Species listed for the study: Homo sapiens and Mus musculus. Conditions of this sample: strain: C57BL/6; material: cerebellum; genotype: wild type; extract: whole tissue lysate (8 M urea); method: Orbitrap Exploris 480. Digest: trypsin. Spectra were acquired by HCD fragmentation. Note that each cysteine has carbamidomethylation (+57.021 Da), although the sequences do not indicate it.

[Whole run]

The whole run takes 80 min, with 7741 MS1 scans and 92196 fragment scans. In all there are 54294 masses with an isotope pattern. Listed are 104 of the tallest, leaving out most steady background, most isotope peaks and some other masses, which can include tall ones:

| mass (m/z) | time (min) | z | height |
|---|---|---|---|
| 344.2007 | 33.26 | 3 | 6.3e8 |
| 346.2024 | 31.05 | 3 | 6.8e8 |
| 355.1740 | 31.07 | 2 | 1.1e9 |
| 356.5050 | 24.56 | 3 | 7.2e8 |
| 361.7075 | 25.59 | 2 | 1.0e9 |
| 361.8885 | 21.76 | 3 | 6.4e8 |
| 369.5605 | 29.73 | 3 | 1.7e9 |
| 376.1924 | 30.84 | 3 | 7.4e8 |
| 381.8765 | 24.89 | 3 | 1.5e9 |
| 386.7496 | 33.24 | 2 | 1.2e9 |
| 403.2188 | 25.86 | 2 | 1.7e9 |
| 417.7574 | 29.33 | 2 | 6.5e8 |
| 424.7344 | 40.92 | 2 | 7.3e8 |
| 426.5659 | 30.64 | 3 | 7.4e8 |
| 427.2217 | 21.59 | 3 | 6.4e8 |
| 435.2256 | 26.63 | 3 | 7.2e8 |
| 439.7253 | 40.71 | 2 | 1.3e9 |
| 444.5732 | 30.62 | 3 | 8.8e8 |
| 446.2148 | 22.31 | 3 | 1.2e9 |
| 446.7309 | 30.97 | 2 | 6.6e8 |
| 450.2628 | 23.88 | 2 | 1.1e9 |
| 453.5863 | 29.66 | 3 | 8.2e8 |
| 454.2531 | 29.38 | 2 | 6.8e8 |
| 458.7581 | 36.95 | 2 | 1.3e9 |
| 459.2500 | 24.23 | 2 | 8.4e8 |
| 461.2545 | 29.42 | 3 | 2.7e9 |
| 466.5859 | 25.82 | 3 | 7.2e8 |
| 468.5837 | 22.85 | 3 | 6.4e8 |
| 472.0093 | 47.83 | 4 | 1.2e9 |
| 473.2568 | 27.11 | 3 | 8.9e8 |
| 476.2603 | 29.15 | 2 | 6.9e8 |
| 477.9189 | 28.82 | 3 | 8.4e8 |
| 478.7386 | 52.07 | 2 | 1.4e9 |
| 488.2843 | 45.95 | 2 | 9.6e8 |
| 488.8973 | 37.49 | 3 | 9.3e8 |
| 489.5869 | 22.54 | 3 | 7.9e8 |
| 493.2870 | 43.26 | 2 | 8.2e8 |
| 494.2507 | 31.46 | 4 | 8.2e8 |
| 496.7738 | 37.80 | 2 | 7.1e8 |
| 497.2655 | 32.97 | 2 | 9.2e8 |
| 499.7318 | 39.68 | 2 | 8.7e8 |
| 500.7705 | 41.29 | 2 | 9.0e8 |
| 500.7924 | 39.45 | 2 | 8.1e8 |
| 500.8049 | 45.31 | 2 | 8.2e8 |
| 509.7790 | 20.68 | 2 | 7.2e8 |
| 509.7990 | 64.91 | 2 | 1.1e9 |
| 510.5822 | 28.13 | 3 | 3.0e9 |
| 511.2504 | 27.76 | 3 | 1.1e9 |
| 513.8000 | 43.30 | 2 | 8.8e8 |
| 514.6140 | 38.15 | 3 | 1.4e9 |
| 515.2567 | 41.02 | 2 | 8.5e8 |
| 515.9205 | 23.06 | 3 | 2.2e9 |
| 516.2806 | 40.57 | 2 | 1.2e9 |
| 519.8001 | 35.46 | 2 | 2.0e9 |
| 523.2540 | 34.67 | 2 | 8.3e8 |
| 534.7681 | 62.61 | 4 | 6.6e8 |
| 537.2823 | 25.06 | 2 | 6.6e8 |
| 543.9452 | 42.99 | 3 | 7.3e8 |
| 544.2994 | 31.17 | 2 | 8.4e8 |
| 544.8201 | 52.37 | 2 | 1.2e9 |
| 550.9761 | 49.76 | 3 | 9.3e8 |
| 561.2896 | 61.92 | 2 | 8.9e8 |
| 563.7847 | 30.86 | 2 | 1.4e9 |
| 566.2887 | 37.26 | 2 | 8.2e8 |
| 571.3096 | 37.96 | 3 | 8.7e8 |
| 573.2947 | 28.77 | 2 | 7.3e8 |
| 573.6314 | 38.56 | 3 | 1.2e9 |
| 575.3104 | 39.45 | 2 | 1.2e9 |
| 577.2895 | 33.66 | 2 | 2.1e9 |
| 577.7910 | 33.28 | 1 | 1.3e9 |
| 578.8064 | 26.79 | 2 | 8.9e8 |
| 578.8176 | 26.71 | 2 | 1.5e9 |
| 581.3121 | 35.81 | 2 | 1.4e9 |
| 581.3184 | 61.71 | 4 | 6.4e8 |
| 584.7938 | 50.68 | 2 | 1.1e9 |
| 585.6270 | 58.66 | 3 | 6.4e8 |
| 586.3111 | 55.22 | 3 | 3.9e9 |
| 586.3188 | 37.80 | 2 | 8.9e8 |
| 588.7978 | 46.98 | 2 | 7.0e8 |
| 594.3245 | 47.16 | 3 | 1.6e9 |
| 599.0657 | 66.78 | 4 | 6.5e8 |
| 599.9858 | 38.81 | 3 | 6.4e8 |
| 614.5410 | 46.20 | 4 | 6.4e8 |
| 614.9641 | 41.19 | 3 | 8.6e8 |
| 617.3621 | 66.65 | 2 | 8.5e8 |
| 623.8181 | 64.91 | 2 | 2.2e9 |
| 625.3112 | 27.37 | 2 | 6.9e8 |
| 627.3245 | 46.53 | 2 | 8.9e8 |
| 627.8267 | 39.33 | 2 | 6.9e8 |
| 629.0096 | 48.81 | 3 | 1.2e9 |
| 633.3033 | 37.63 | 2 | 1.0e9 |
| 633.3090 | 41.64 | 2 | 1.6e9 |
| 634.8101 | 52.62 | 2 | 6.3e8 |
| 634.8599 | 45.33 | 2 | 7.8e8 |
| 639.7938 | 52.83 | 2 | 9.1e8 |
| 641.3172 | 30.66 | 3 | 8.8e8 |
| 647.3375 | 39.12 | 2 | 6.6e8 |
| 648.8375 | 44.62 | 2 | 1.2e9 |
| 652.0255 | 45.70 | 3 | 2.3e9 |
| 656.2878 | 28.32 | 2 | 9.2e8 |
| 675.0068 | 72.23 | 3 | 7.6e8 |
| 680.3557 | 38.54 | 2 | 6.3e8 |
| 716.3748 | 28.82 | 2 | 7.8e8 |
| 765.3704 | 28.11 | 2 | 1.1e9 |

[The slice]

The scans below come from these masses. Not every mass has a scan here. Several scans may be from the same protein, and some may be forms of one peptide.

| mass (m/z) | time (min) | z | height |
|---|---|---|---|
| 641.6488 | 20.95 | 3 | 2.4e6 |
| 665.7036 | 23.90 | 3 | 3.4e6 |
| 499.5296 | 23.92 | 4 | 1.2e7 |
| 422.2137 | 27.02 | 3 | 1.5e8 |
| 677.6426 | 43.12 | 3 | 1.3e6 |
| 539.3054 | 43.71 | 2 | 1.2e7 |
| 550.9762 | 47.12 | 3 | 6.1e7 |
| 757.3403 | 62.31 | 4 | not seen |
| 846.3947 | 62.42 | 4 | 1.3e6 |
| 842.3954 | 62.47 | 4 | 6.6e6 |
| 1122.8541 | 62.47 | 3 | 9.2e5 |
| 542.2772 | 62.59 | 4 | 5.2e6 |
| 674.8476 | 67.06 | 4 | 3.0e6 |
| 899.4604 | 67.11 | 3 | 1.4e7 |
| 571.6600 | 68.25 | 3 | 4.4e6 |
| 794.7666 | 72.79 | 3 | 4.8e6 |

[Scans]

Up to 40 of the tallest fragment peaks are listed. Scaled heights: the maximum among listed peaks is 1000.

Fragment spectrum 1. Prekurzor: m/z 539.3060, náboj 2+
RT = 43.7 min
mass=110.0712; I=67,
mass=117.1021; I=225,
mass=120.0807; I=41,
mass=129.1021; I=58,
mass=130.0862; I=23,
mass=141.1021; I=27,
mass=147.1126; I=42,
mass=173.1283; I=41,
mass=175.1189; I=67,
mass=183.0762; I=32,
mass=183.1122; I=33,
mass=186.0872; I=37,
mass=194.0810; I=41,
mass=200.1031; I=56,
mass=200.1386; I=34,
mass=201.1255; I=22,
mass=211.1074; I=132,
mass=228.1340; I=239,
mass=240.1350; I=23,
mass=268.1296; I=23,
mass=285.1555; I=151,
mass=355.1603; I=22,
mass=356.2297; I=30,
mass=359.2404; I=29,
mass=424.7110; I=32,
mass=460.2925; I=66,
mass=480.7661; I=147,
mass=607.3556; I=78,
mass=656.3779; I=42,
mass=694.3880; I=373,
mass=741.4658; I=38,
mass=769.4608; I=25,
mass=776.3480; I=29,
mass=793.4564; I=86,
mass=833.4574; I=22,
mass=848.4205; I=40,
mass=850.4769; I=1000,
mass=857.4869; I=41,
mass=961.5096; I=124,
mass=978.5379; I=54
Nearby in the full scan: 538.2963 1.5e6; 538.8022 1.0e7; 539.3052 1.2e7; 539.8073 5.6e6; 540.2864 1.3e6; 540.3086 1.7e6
Interpreted peaks: immonium F = 120.08, y_1+ = 175.12, int QG = 186.09, a_2+ = 200.14, b_2-NH3+ = 211.11, b_2+ = 228.13, b_3-NH3+ = 268.13, b_3+ = 285.16, y_3+ = 359.24, y_4+ = 460.29, y_9-H2O++ = 480.77, y_5+ = 607.36, y_6+ = 694.39, y_7+ = 793.46, y_8-NH3+ = 833.46, y_8+ = 850.48, y_9-NH3+ = 961.51, y_9+ = 978.54
Suggested sequence: VQGVSFTALR (99%)

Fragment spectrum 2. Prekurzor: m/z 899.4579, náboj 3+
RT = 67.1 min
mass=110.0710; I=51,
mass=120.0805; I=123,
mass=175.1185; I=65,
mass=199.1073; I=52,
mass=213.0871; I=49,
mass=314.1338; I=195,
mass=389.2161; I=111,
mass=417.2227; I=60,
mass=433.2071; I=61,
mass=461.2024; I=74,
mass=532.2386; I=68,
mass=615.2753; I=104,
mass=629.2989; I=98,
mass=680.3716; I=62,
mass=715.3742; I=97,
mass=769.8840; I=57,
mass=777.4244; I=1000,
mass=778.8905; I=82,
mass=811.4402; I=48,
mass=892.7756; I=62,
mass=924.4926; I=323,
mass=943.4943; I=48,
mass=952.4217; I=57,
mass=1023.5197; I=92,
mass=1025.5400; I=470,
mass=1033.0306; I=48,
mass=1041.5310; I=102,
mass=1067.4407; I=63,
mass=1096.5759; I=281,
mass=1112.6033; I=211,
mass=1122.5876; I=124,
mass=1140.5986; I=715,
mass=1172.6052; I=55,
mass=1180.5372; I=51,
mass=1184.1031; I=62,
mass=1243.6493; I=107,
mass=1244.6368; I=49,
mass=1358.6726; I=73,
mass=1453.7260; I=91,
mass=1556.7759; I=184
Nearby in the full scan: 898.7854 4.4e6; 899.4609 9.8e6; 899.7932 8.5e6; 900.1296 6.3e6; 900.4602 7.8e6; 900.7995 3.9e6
Interpreted peaks: immonium F = 120.08, y_1+ = 175.12, int PT = 199.11, b_2-H2O+ = 213.09, int PTD = 314.13, y_7++ = 389.22, int TFPS = 433.21, int PTDF = 461.20, int PTDFA = 532.24, y_6+ = 680.37, b_6+ = 715.37, y_14-H2O++ = 769.88, y_7+ = 777.42, y_14++ = 778.89, y_8+ = 924.49, b_10-H2O+ = 1023.52, y_9+ = 1025.54, b_10+ = 1041.53, y_10+ = 1096.58, a_11+ = 1112.60, b_11-H2O+ = 1122.59, b_11+ = 1140.60, y_22++ = 1184.10, y_11+ = 1243.65, y_12+ = 1358.67, b_14+ = 1453.73, y_14+ = 1556.78
Suggested sequence: ETVTQRPGATVPTDFATFPSSAFLR (99%)

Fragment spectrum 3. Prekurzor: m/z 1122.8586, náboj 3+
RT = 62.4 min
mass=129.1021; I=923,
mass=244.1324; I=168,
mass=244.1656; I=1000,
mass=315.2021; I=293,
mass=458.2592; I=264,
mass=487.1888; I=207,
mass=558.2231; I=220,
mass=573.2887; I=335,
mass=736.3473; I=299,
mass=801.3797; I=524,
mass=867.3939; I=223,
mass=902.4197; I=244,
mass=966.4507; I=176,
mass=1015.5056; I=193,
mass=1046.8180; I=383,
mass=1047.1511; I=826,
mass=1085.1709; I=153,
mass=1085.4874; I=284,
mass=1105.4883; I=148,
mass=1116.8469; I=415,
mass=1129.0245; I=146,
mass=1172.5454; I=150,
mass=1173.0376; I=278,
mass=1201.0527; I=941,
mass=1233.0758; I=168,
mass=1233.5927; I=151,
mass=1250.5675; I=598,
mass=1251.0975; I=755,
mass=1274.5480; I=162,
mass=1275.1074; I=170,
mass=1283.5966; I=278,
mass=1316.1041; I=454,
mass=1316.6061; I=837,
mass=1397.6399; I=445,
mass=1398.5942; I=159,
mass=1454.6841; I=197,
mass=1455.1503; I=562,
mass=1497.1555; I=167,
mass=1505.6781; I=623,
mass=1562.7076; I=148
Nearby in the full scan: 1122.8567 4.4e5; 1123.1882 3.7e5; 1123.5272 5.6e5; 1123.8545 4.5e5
Interpreted peaks: y_1-H2O+ = 129.10, y_2+ = 244.17, y_3+ = 315.20, b_4+ = 458.26, int PMEEA = 558.22, b_5+ = 573.29, b_6+ = 736.35, y_7+ = 801.38, b_7+ = 867.39, y_8+ = 902.42, b_8+ = 966.45, y_9+ = 1015.51, y_27+++ = 1046.82, y_27+++ iso1 = 1047.15, prec-H2O+++ = 1116.85, y_19++ = 1129.02, y_20++ = 1172.55, y_20++ iso1 = 1173.04, y_21++ = 1201.05, b_21++ = 1233.08, b_22++ = 1283.60, y_23++ = 1316.10, y_23++ iso1 = 1316.61, b_24++ = 1397.64, y_12+ = 1454.68, y_25++ = 1455.15, y_26-NH3++ = 1497.16, y_26++ = 1505.68
Suggested sequence: IDKTDYMVGSYGPRAEEYEFLTPMEEAPK (99%)

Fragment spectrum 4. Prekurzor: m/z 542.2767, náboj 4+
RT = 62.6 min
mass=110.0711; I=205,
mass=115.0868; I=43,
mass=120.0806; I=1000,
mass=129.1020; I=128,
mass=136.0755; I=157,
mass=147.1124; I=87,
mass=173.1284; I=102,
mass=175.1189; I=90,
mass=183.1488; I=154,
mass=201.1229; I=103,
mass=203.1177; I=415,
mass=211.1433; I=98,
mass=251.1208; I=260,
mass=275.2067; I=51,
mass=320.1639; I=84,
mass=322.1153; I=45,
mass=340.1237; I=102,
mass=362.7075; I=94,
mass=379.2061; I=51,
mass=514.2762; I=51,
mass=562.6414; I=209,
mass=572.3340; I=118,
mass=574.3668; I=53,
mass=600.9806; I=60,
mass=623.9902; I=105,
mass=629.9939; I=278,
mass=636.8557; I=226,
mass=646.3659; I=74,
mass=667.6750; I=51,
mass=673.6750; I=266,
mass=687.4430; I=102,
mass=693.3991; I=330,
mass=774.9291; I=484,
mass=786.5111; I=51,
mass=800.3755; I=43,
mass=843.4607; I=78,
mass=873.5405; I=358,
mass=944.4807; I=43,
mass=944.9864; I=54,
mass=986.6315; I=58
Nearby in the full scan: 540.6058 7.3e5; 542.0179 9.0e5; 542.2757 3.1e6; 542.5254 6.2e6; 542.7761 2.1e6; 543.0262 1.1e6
Interpreted peaks: immonium H = 110.07, immonium F = 120.08, immonium Y = 136.08, y_1+ = 175.12, a_2+ = 251.12, int SDH-H2O = 322.12, int SDH = 340.12, y_3+ = 379.21, y_14+++ = 562.64, y_10++ = 572.33, y_15+++ = 600.98, y_16+++ = 629.99, y_11++ = 636.86, y_6+ = 646.37, y_17+++ = 673.68, y_12++ = 693.40, y_13++ = 774.93, y_14++ = 843.46, y_16++ = 944.48, y_16++ iso1 = 944.99
Suggested sequence: FMSDHYLEVLREPAVFGR (99%)

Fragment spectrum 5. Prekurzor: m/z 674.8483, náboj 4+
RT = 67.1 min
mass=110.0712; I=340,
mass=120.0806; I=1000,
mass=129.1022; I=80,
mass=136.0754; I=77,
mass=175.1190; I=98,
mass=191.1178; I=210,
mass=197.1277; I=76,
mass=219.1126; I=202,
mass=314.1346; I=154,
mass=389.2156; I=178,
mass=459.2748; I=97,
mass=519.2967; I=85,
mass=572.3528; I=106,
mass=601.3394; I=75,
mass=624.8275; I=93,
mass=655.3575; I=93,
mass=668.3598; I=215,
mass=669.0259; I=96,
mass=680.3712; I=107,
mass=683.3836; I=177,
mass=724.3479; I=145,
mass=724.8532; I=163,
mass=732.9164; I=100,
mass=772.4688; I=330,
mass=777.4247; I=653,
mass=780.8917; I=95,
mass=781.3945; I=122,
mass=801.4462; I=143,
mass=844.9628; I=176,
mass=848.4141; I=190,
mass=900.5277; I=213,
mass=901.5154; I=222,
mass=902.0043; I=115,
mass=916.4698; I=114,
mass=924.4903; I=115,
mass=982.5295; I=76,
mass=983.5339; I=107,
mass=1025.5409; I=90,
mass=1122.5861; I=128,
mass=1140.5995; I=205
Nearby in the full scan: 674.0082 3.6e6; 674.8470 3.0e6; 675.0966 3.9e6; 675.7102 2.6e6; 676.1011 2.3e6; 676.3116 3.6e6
The same neutral mass as scan 2, in a different charge state and at about the same time. Shared peaks include that scan's b_11+, y_1+, y_6+, y_7+, y_7++, y_8+ and y_9+.
Interpreted peaks: immonium F = 120.08, y_1+ = 175.12, int PTD = 314.13, y_7++ = 389.22, y_6+ = 680.37, y_7+ = 777.42, y_8+ = 924.49, y_9+ = 1025.54, b_11-H2O+ = 1122.59, b_11+ = 1140.60
Suggested sequence: ETVTQRPGATVPTDFATFPSSAFLR (90%)

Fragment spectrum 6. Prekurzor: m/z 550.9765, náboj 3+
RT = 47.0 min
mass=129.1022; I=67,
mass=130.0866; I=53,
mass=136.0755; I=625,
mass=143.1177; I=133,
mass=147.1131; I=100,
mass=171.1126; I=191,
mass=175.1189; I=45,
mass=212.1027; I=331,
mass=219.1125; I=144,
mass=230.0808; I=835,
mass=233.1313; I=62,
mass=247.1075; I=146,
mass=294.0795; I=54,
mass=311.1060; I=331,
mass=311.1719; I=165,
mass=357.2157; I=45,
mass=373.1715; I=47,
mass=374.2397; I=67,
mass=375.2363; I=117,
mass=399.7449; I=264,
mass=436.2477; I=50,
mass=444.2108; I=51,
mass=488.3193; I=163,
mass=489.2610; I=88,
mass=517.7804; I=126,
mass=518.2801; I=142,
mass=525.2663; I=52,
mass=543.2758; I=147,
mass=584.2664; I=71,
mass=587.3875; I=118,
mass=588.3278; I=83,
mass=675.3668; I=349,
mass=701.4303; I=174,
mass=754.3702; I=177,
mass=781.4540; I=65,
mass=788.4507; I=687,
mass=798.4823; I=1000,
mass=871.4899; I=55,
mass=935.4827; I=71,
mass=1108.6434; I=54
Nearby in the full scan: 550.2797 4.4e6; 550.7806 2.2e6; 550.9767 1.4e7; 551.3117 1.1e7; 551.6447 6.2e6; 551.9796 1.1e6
Interpreted peaks: a_2+ = 143.12, b_2+ = 171.11, y_1+ = 175.12, int PNV = 311.17, b_4+ = 357.22, int VSAD = 373.17, y_3+ = 375.24, y_7++ = 399.74, y_4+ = 488.32, b_6-H2O+ = 525.27, b_6+ = 543.28, y_5+ = 587.39, y_6+ = 701.43, b_8+ = 754.37, y_7-NH3+ = 781.45, y_7+ = 798.48, y_10+ = 1108.64
Suggested sequence: VAVSADPNVPNVIVTR (99%)
Apparently also in the isolation window: YM[Oxidation]LSVDNLK [z=2] - y_1+ = 147.11, b_2+ = 311.11, y_3+ = 374.24, y_6+ = 675.37, y_7+ = 788.45, y_8+ = 935.48

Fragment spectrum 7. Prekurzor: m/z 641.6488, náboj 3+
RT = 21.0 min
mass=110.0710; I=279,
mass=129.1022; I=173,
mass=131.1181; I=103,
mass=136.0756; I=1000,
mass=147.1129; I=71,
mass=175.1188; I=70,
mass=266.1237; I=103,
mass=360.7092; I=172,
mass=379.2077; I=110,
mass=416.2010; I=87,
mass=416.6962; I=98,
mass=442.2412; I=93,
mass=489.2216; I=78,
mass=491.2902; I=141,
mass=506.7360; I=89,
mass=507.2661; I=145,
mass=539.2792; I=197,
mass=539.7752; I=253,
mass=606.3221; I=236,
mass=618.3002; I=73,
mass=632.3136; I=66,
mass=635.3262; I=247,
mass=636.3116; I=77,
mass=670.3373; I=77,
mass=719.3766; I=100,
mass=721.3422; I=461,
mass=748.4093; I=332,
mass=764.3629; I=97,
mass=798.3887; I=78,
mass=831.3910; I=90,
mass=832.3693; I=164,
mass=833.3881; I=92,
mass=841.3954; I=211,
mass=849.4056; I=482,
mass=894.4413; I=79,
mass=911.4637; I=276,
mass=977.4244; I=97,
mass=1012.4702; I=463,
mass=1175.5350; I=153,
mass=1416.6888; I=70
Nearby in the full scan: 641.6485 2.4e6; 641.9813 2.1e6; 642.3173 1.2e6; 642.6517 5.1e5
Interpreted peaks: immonium H = 110.07, y_1-H2O+ = 129.10, immonium Y = 136.08, y_1+ = 147.11, int QH = 266.12, b_3+ = 379.21, y_7-H2O++ = 416.20, y_7-NH3++ = 416.70, y_4+ = 491.29, y_8++ = 506.74, b_4+ = 507.27, y_5+ = 606.32, b_5-NH3+ = 618.30, b_5+ = 635.33, y_6+ = 721.34, b_6+ = 748.41, y_12-NH3++ = 764.36, y_7-H2O+ = 831.39, y_7-NH3+ = 832.37, y_13++ = 841.40, y_7+ = 849.41, b_7-NH3+ = 894.44, b_7+ = 911.46, y_8+ = 1012.47, y_9+ = 1175.54, y_11+ = 1416.69
Suggested sequence: LQHQQLYYQDDSTRK (99%)

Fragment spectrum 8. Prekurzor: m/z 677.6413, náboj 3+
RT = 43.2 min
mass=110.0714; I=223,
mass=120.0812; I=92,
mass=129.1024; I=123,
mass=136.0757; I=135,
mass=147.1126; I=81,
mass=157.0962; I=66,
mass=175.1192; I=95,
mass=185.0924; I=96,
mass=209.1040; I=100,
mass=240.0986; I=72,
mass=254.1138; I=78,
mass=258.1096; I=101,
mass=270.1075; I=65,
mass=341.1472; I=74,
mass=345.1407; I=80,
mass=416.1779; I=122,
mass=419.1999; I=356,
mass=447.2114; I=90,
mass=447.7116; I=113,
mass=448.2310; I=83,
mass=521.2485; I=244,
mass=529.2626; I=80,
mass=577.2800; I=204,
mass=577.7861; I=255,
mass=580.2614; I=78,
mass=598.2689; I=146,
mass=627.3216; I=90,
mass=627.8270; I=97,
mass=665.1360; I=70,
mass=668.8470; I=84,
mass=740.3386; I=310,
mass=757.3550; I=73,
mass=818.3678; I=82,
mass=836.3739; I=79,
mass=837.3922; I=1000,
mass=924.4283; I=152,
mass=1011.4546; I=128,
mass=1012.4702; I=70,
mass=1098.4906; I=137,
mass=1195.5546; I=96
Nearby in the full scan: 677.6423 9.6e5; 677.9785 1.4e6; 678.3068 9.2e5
Interpreted peaks: immonium Y = 136.08, int SP-CO = 157.10, y_1+ = 175.12, int SP = 185.09, int EQ-H2O = 240.10, int EQ = 258.11, b_3-H2O+ = 270.11, int SEQ = 345.14, b_4+ = 416.18, y_6++ = 419.20, y_3+ = 448.23, b_5+ = 529.26, y_4+ = 577.28, y_10++ = 598.27, y_5+ = 740.34, b_8-H2O+ = 818.37, b_8+ = 836.37, y_6+ = 837.39, y_7+ = 924.43, y_8+ = 1011.45, y_9+ = 1098.49, y_10+ = 1195.55
Suggested sequence: ASEQIYGSPSSSPYECLR (99%)

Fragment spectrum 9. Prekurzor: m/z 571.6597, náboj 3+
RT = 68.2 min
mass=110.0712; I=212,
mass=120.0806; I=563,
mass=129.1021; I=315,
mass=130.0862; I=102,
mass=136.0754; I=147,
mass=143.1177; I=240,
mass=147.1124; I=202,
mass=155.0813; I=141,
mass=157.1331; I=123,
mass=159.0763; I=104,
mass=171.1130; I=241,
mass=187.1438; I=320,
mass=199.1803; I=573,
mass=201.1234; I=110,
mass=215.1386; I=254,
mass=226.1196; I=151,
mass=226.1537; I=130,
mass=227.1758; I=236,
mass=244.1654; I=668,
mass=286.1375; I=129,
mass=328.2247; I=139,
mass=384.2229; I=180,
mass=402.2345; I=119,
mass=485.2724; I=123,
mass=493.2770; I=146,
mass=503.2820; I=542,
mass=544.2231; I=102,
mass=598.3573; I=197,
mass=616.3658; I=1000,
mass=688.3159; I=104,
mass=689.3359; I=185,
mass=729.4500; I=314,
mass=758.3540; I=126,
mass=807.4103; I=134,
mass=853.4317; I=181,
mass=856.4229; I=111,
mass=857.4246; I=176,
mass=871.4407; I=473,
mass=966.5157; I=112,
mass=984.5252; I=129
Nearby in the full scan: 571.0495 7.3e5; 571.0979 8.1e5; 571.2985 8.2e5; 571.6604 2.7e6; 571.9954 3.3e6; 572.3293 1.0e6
Interpreted peaks: y_1-H2O+ = 129.10, y_1-NH3+ = 130.09, y_1+ = 147.11, int TG = 159.08, int IT-CO = 187.14, a_2+ = 199.18, int IT = 215.14, y_2-H2O+ = 226.15, b_2+ = 227.18, y_2+ = 244.17, int GDI = 286.14, b_3+ = 328.22, y_4-H2O+ = 384.22, y_4+ = 402.23, y_5-H2O+ = 485.27, y_5+ = 503.28, y_6-H2O+ = 598.36, y_6+ = 616.37, y_7+ = 729.45, b_8-H2O+ = 853.43, b_8+ = 871.44, b_9-H2O+ = 966.52, b_9+ = 984.53
Suggested sequence: IITLEEGDIILTGTPK (50%); or IITLEEGDLILTGTPK (50%)
I/L variants: identical fragment masses.

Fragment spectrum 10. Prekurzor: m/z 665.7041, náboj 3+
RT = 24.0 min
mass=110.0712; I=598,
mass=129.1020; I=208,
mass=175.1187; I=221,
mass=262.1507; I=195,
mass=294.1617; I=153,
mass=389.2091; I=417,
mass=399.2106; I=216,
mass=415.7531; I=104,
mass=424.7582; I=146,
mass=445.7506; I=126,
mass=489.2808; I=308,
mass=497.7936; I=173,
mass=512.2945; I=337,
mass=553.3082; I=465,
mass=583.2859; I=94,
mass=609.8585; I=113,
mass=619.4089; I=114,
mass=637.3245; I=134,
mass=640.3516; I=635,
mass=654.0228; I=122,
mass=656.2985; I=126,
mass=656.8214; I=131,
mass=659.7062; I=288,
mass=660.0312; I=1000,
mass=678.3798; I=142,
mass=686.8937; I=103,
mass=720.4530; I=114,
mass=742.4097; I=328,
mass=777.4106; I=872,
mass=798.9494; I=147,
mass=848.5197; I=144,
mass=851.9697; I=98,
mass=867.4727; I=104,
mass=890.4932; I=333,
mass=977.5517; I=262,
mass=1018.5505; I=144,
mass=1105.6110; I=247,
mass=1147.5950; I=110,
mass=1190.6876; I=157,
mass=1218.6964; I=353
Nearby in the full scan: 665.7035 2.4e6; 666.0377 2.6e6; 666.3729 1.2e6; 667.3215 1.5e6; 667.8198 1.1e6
Interpreted peaks: immonium H = 110.07, y_1+ = 175.12, y_2+ = 262.15, y_6++ = 389.21, y_3+ = 399.21, b_7-H2O++ = 415.75, b_7++ = 424.76, y_7++ = 445.75, b_8++ = 489.28, y_4+ = 512.29, b_9++ = 553.31, b_5+ = 619.41, y_5+ = 640.35, prec-H2O+++ = 659.71, prec-NH3+++ = 660.03, b_11++ = 678.38, b_6+ = 720.45, b_12++ = 742.41, y_6+ = 777.41, b_13++ = 798.95, b_14++ = 867.47, y_7+ = 890.49, b_8+ = 977.55, y_8+ = 1018.55, b_9+ = 1105.61, y_9+ = 1147.60, b_10+ = 1218.70
Suggested sequence: HRLVLTQEQLHQLHSR (99%)

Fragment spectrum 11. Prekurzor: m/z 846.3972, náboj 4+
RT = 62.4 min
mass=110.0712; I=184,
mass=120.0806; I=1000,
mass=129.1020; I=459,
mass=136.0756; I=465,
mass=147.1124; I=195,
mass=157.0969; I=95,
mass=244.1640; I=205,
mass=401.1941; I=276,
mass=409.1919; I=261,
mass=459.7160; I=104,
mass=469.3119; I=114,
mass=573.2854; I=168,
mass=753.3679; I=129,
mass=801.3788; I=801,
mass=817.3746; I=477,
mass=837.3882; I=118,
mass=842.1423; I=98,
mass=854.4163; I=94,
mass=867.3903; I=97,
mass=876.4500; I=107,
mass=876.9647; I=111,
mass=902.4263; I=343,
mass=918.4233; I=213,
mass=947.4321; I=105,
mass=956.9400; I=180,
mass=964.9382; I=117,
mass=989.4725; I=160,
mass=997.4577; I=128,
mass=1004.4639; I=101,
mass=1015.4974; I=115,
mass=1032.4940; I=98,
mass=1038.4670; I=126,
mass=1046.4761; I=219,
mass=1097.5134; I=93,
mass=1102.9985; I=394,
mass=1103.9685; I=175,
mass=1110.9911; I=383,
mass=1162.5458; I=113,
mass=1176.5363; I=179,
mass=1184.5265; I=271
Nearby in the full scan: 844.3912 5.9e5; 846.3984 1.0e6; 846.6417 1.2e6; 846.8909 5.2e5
Compared with scan 3, the neutral mass is about 16.01 Da heavier. Recurring here: scan 3's b_5+, b_7+ and y_2+. Moved by the same mass: that scan's y_7+ to 817.37, y_8+ to 918.42.
Interpreted peaks: immonium F = 120.08, y_1-H2O+ = 129.10, immonium Y = 136.08, y_1+ = 147.11, int VG = 157.10, y_2+ = 244.16, y_7++ = 409.19, y_8++ = 459.72, b_5+ = 573.29, y_7+ = 817.37, prec-NH3++++ = 842.14, b_7+ = 867.39, y_8+ = 918.42, b_17++ = 956.94, b_18++ = 1038.47, y_18-H2O++ = 1046.48, b_19++ = 1103.00, b_20++ = 1176.54
Suggested sequence: IDKTDYMVGSYGPRAEEYEFLTPM[Oxidation]EEAPK (75%); or IDKTDYM[Oxidation]VGSYGPRAEEYEFLTPMEEAPK (15%)
Same sequence; the site is what is uncertain.

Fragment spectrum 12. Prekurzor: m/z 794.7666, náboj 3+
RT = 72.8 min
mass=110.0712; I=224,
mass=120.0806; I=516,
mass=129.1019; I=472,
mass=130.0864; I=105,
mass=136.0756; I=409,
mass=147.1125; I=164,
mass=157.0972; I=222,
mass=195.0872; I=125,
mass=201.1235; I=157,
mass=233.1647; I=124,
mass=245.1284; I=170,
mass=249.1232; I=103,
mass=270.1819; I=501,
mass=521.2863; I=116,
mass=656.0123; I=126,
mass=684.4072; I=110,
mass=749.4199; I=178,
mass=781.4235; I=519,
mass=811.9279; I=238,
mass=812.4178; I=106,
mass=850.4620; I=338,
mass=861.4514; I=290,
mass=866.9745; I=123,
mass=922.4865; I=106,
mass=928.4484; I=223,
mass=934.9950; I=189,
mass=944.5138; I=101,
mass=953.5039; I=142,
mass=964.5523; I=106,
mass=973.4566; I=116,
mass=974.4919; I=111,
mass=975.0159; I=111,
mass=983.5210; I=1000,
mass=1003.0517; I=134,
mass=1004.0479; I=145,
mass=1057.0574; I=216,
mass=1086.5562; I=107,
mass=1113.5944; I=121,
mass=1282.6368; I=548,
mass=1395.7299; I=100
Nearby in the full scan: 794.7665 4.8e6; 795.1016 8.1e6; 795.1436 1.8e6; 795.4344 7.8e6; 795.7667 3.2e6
Interpreted peaks: immonium F = 120.08, a_2+ = 129.10, b_2+ = 157.10, int FP = 245.13, b_3+ = 270.18, int PFVLNL = 684.41, y_15++ = 811.93, y_9+ = 928.45, y_17++ = 935.00, y_18-NH3++ = 975.02, y_18++ = 983.52, y_19++ = 1057.06, y_20++ = 1113.59, y_12+ = 1282.64, y_13+ = 1395.73
Suggested sequence: GVLFPFVLNLPEKPDRGEQGAV (90%)

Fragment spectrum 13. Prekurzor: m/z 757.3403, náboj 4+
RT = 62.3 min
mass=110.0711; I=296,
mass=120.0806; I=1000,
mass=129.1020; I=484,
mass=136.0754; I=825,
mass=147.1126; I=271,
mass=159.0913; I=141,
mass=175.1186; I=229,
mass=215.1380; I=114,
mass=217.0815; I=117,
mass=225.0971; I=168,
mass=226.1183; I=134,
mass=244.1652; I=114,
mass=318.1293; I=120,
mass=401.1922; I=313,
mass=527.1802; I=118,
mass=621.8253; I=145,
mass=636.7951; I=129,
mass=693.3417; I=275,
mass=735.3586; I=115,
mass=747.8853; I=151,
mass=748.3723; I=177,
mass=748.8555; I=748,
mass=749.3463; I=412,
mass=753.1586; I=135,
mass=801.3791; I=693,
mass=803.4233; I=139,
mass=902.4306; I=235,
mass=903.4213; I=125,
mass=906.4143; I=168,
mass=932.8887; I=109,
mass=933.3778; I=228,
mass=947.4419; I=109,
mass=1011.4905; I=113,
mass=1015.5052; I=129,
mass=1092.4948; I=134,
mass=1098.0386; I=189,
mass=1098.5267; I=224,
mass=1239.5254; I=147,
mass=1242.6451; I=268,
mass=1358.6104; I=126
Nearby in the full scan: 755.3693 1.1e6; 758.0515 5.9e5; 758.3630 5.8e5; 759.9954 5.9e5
Against scan 3, this peptide measures about 340.22 Da lighter. Recurring here: scan 3's y_2+, y_7+, y_8+ and y_9+. Shifted by that mass: that scan's b_7+ to 527.18 (b_4+ here).
Interpreted peaks: immonium F = 120.08, y_1-H2O+ = 129.10, immonium Y = 136.08, y_1+ = 147.11, int LT = 215.14, b_2+ = 217.08, y_2+ = 244.17, y_7++ = 401.19, b_4+ = 527.18, y_7+ = 801.38, y_8+ = 902.43, b_16++ = 932.89, y_9+ = 1015.51
Suggested sequence: TDYM[Oxidation]VGSYGPRAEEYEFLTPMEEAPK (90%)

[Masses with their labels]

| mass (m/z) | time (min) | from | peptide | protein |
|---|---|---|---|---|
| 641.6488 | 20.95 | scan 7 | LQHQQLYYQDDSTRK | Pkp4 |
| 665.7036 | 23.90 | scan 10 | HRLVLTQEQLHQLHSR | Dctn1 |
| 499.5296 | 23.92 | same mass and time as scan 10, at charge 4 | HRLVLTQEQLHQLHSR | Dctn1 |
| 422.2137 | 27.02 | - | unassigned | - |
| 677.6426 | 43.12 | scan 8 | ASEQIYGSPSSSPYECLR | Dctn1 |
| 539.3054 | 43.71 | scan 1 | VQGVSFTALR | Kbtbd11 |
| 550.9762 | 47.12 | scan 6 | VAVSADPNVPNVIVTR | Arhgdia |
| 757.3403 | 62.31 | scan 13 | TDYM[Oxidation]VGSYGPRAEEYEFLTPMEEAPK | Arhgdia |
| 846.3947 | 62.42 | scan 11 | IDKTDYMVGSYGPRAEEYEFLTPM[Oxidation]EEAPK (site uncertain) | Arhgdia |
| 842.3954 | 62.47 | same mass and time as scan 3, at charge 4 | IDKTDYMVGSYGPRAEEYEFLTPMEEAPK | Arhgdia |
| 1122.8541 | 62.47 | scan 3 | IDKTDYMVGSYGPRAEEYEFLTPMEEAPK | Arhgdia |
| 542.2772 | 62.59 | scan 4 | FMSDHYLEVLREPAVFGR | Kbtbd11 |
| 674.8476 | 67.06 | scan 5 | ETVTQRPGATVPTDFATFPSSAFLR | Dctn1 |
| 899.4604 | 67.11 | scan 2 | ETVTQRPGATVPTDFATFPSSAFLR | Dctn1 |
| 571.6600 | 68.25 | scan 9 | IITLEEGDIILTGTPK (I or L uncertain) | Fahd1 |
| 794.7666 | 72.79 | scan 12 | GVLFPFVLNLPEKPDRGEQGAV | Kbtbd11 |

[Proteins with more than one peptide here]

- Scans 1, 4 and 12: 3 peptides of Kelch repeat and BTB domain-containing protein 11 (Kbtbd11, Q8BNW9). These scans cover residues 182-191, 264-281 and 612-633 of its 633 residues.
- Scans 2, 5, 8 and 10: 3 peptides of Dynactin subunit 1 (Dctn1, O08788). These scans cover residues 873-890, 1212-1236 and 1263-1278 of its 1281 residues.
- Scans 3, 6, 11 and 13: 3 peptides of Rho GDP-dissociation inhibitor 1 (Arhgdia, Q99PT1). These scans cover residues 59-74 and 139-167 of its 204 residues.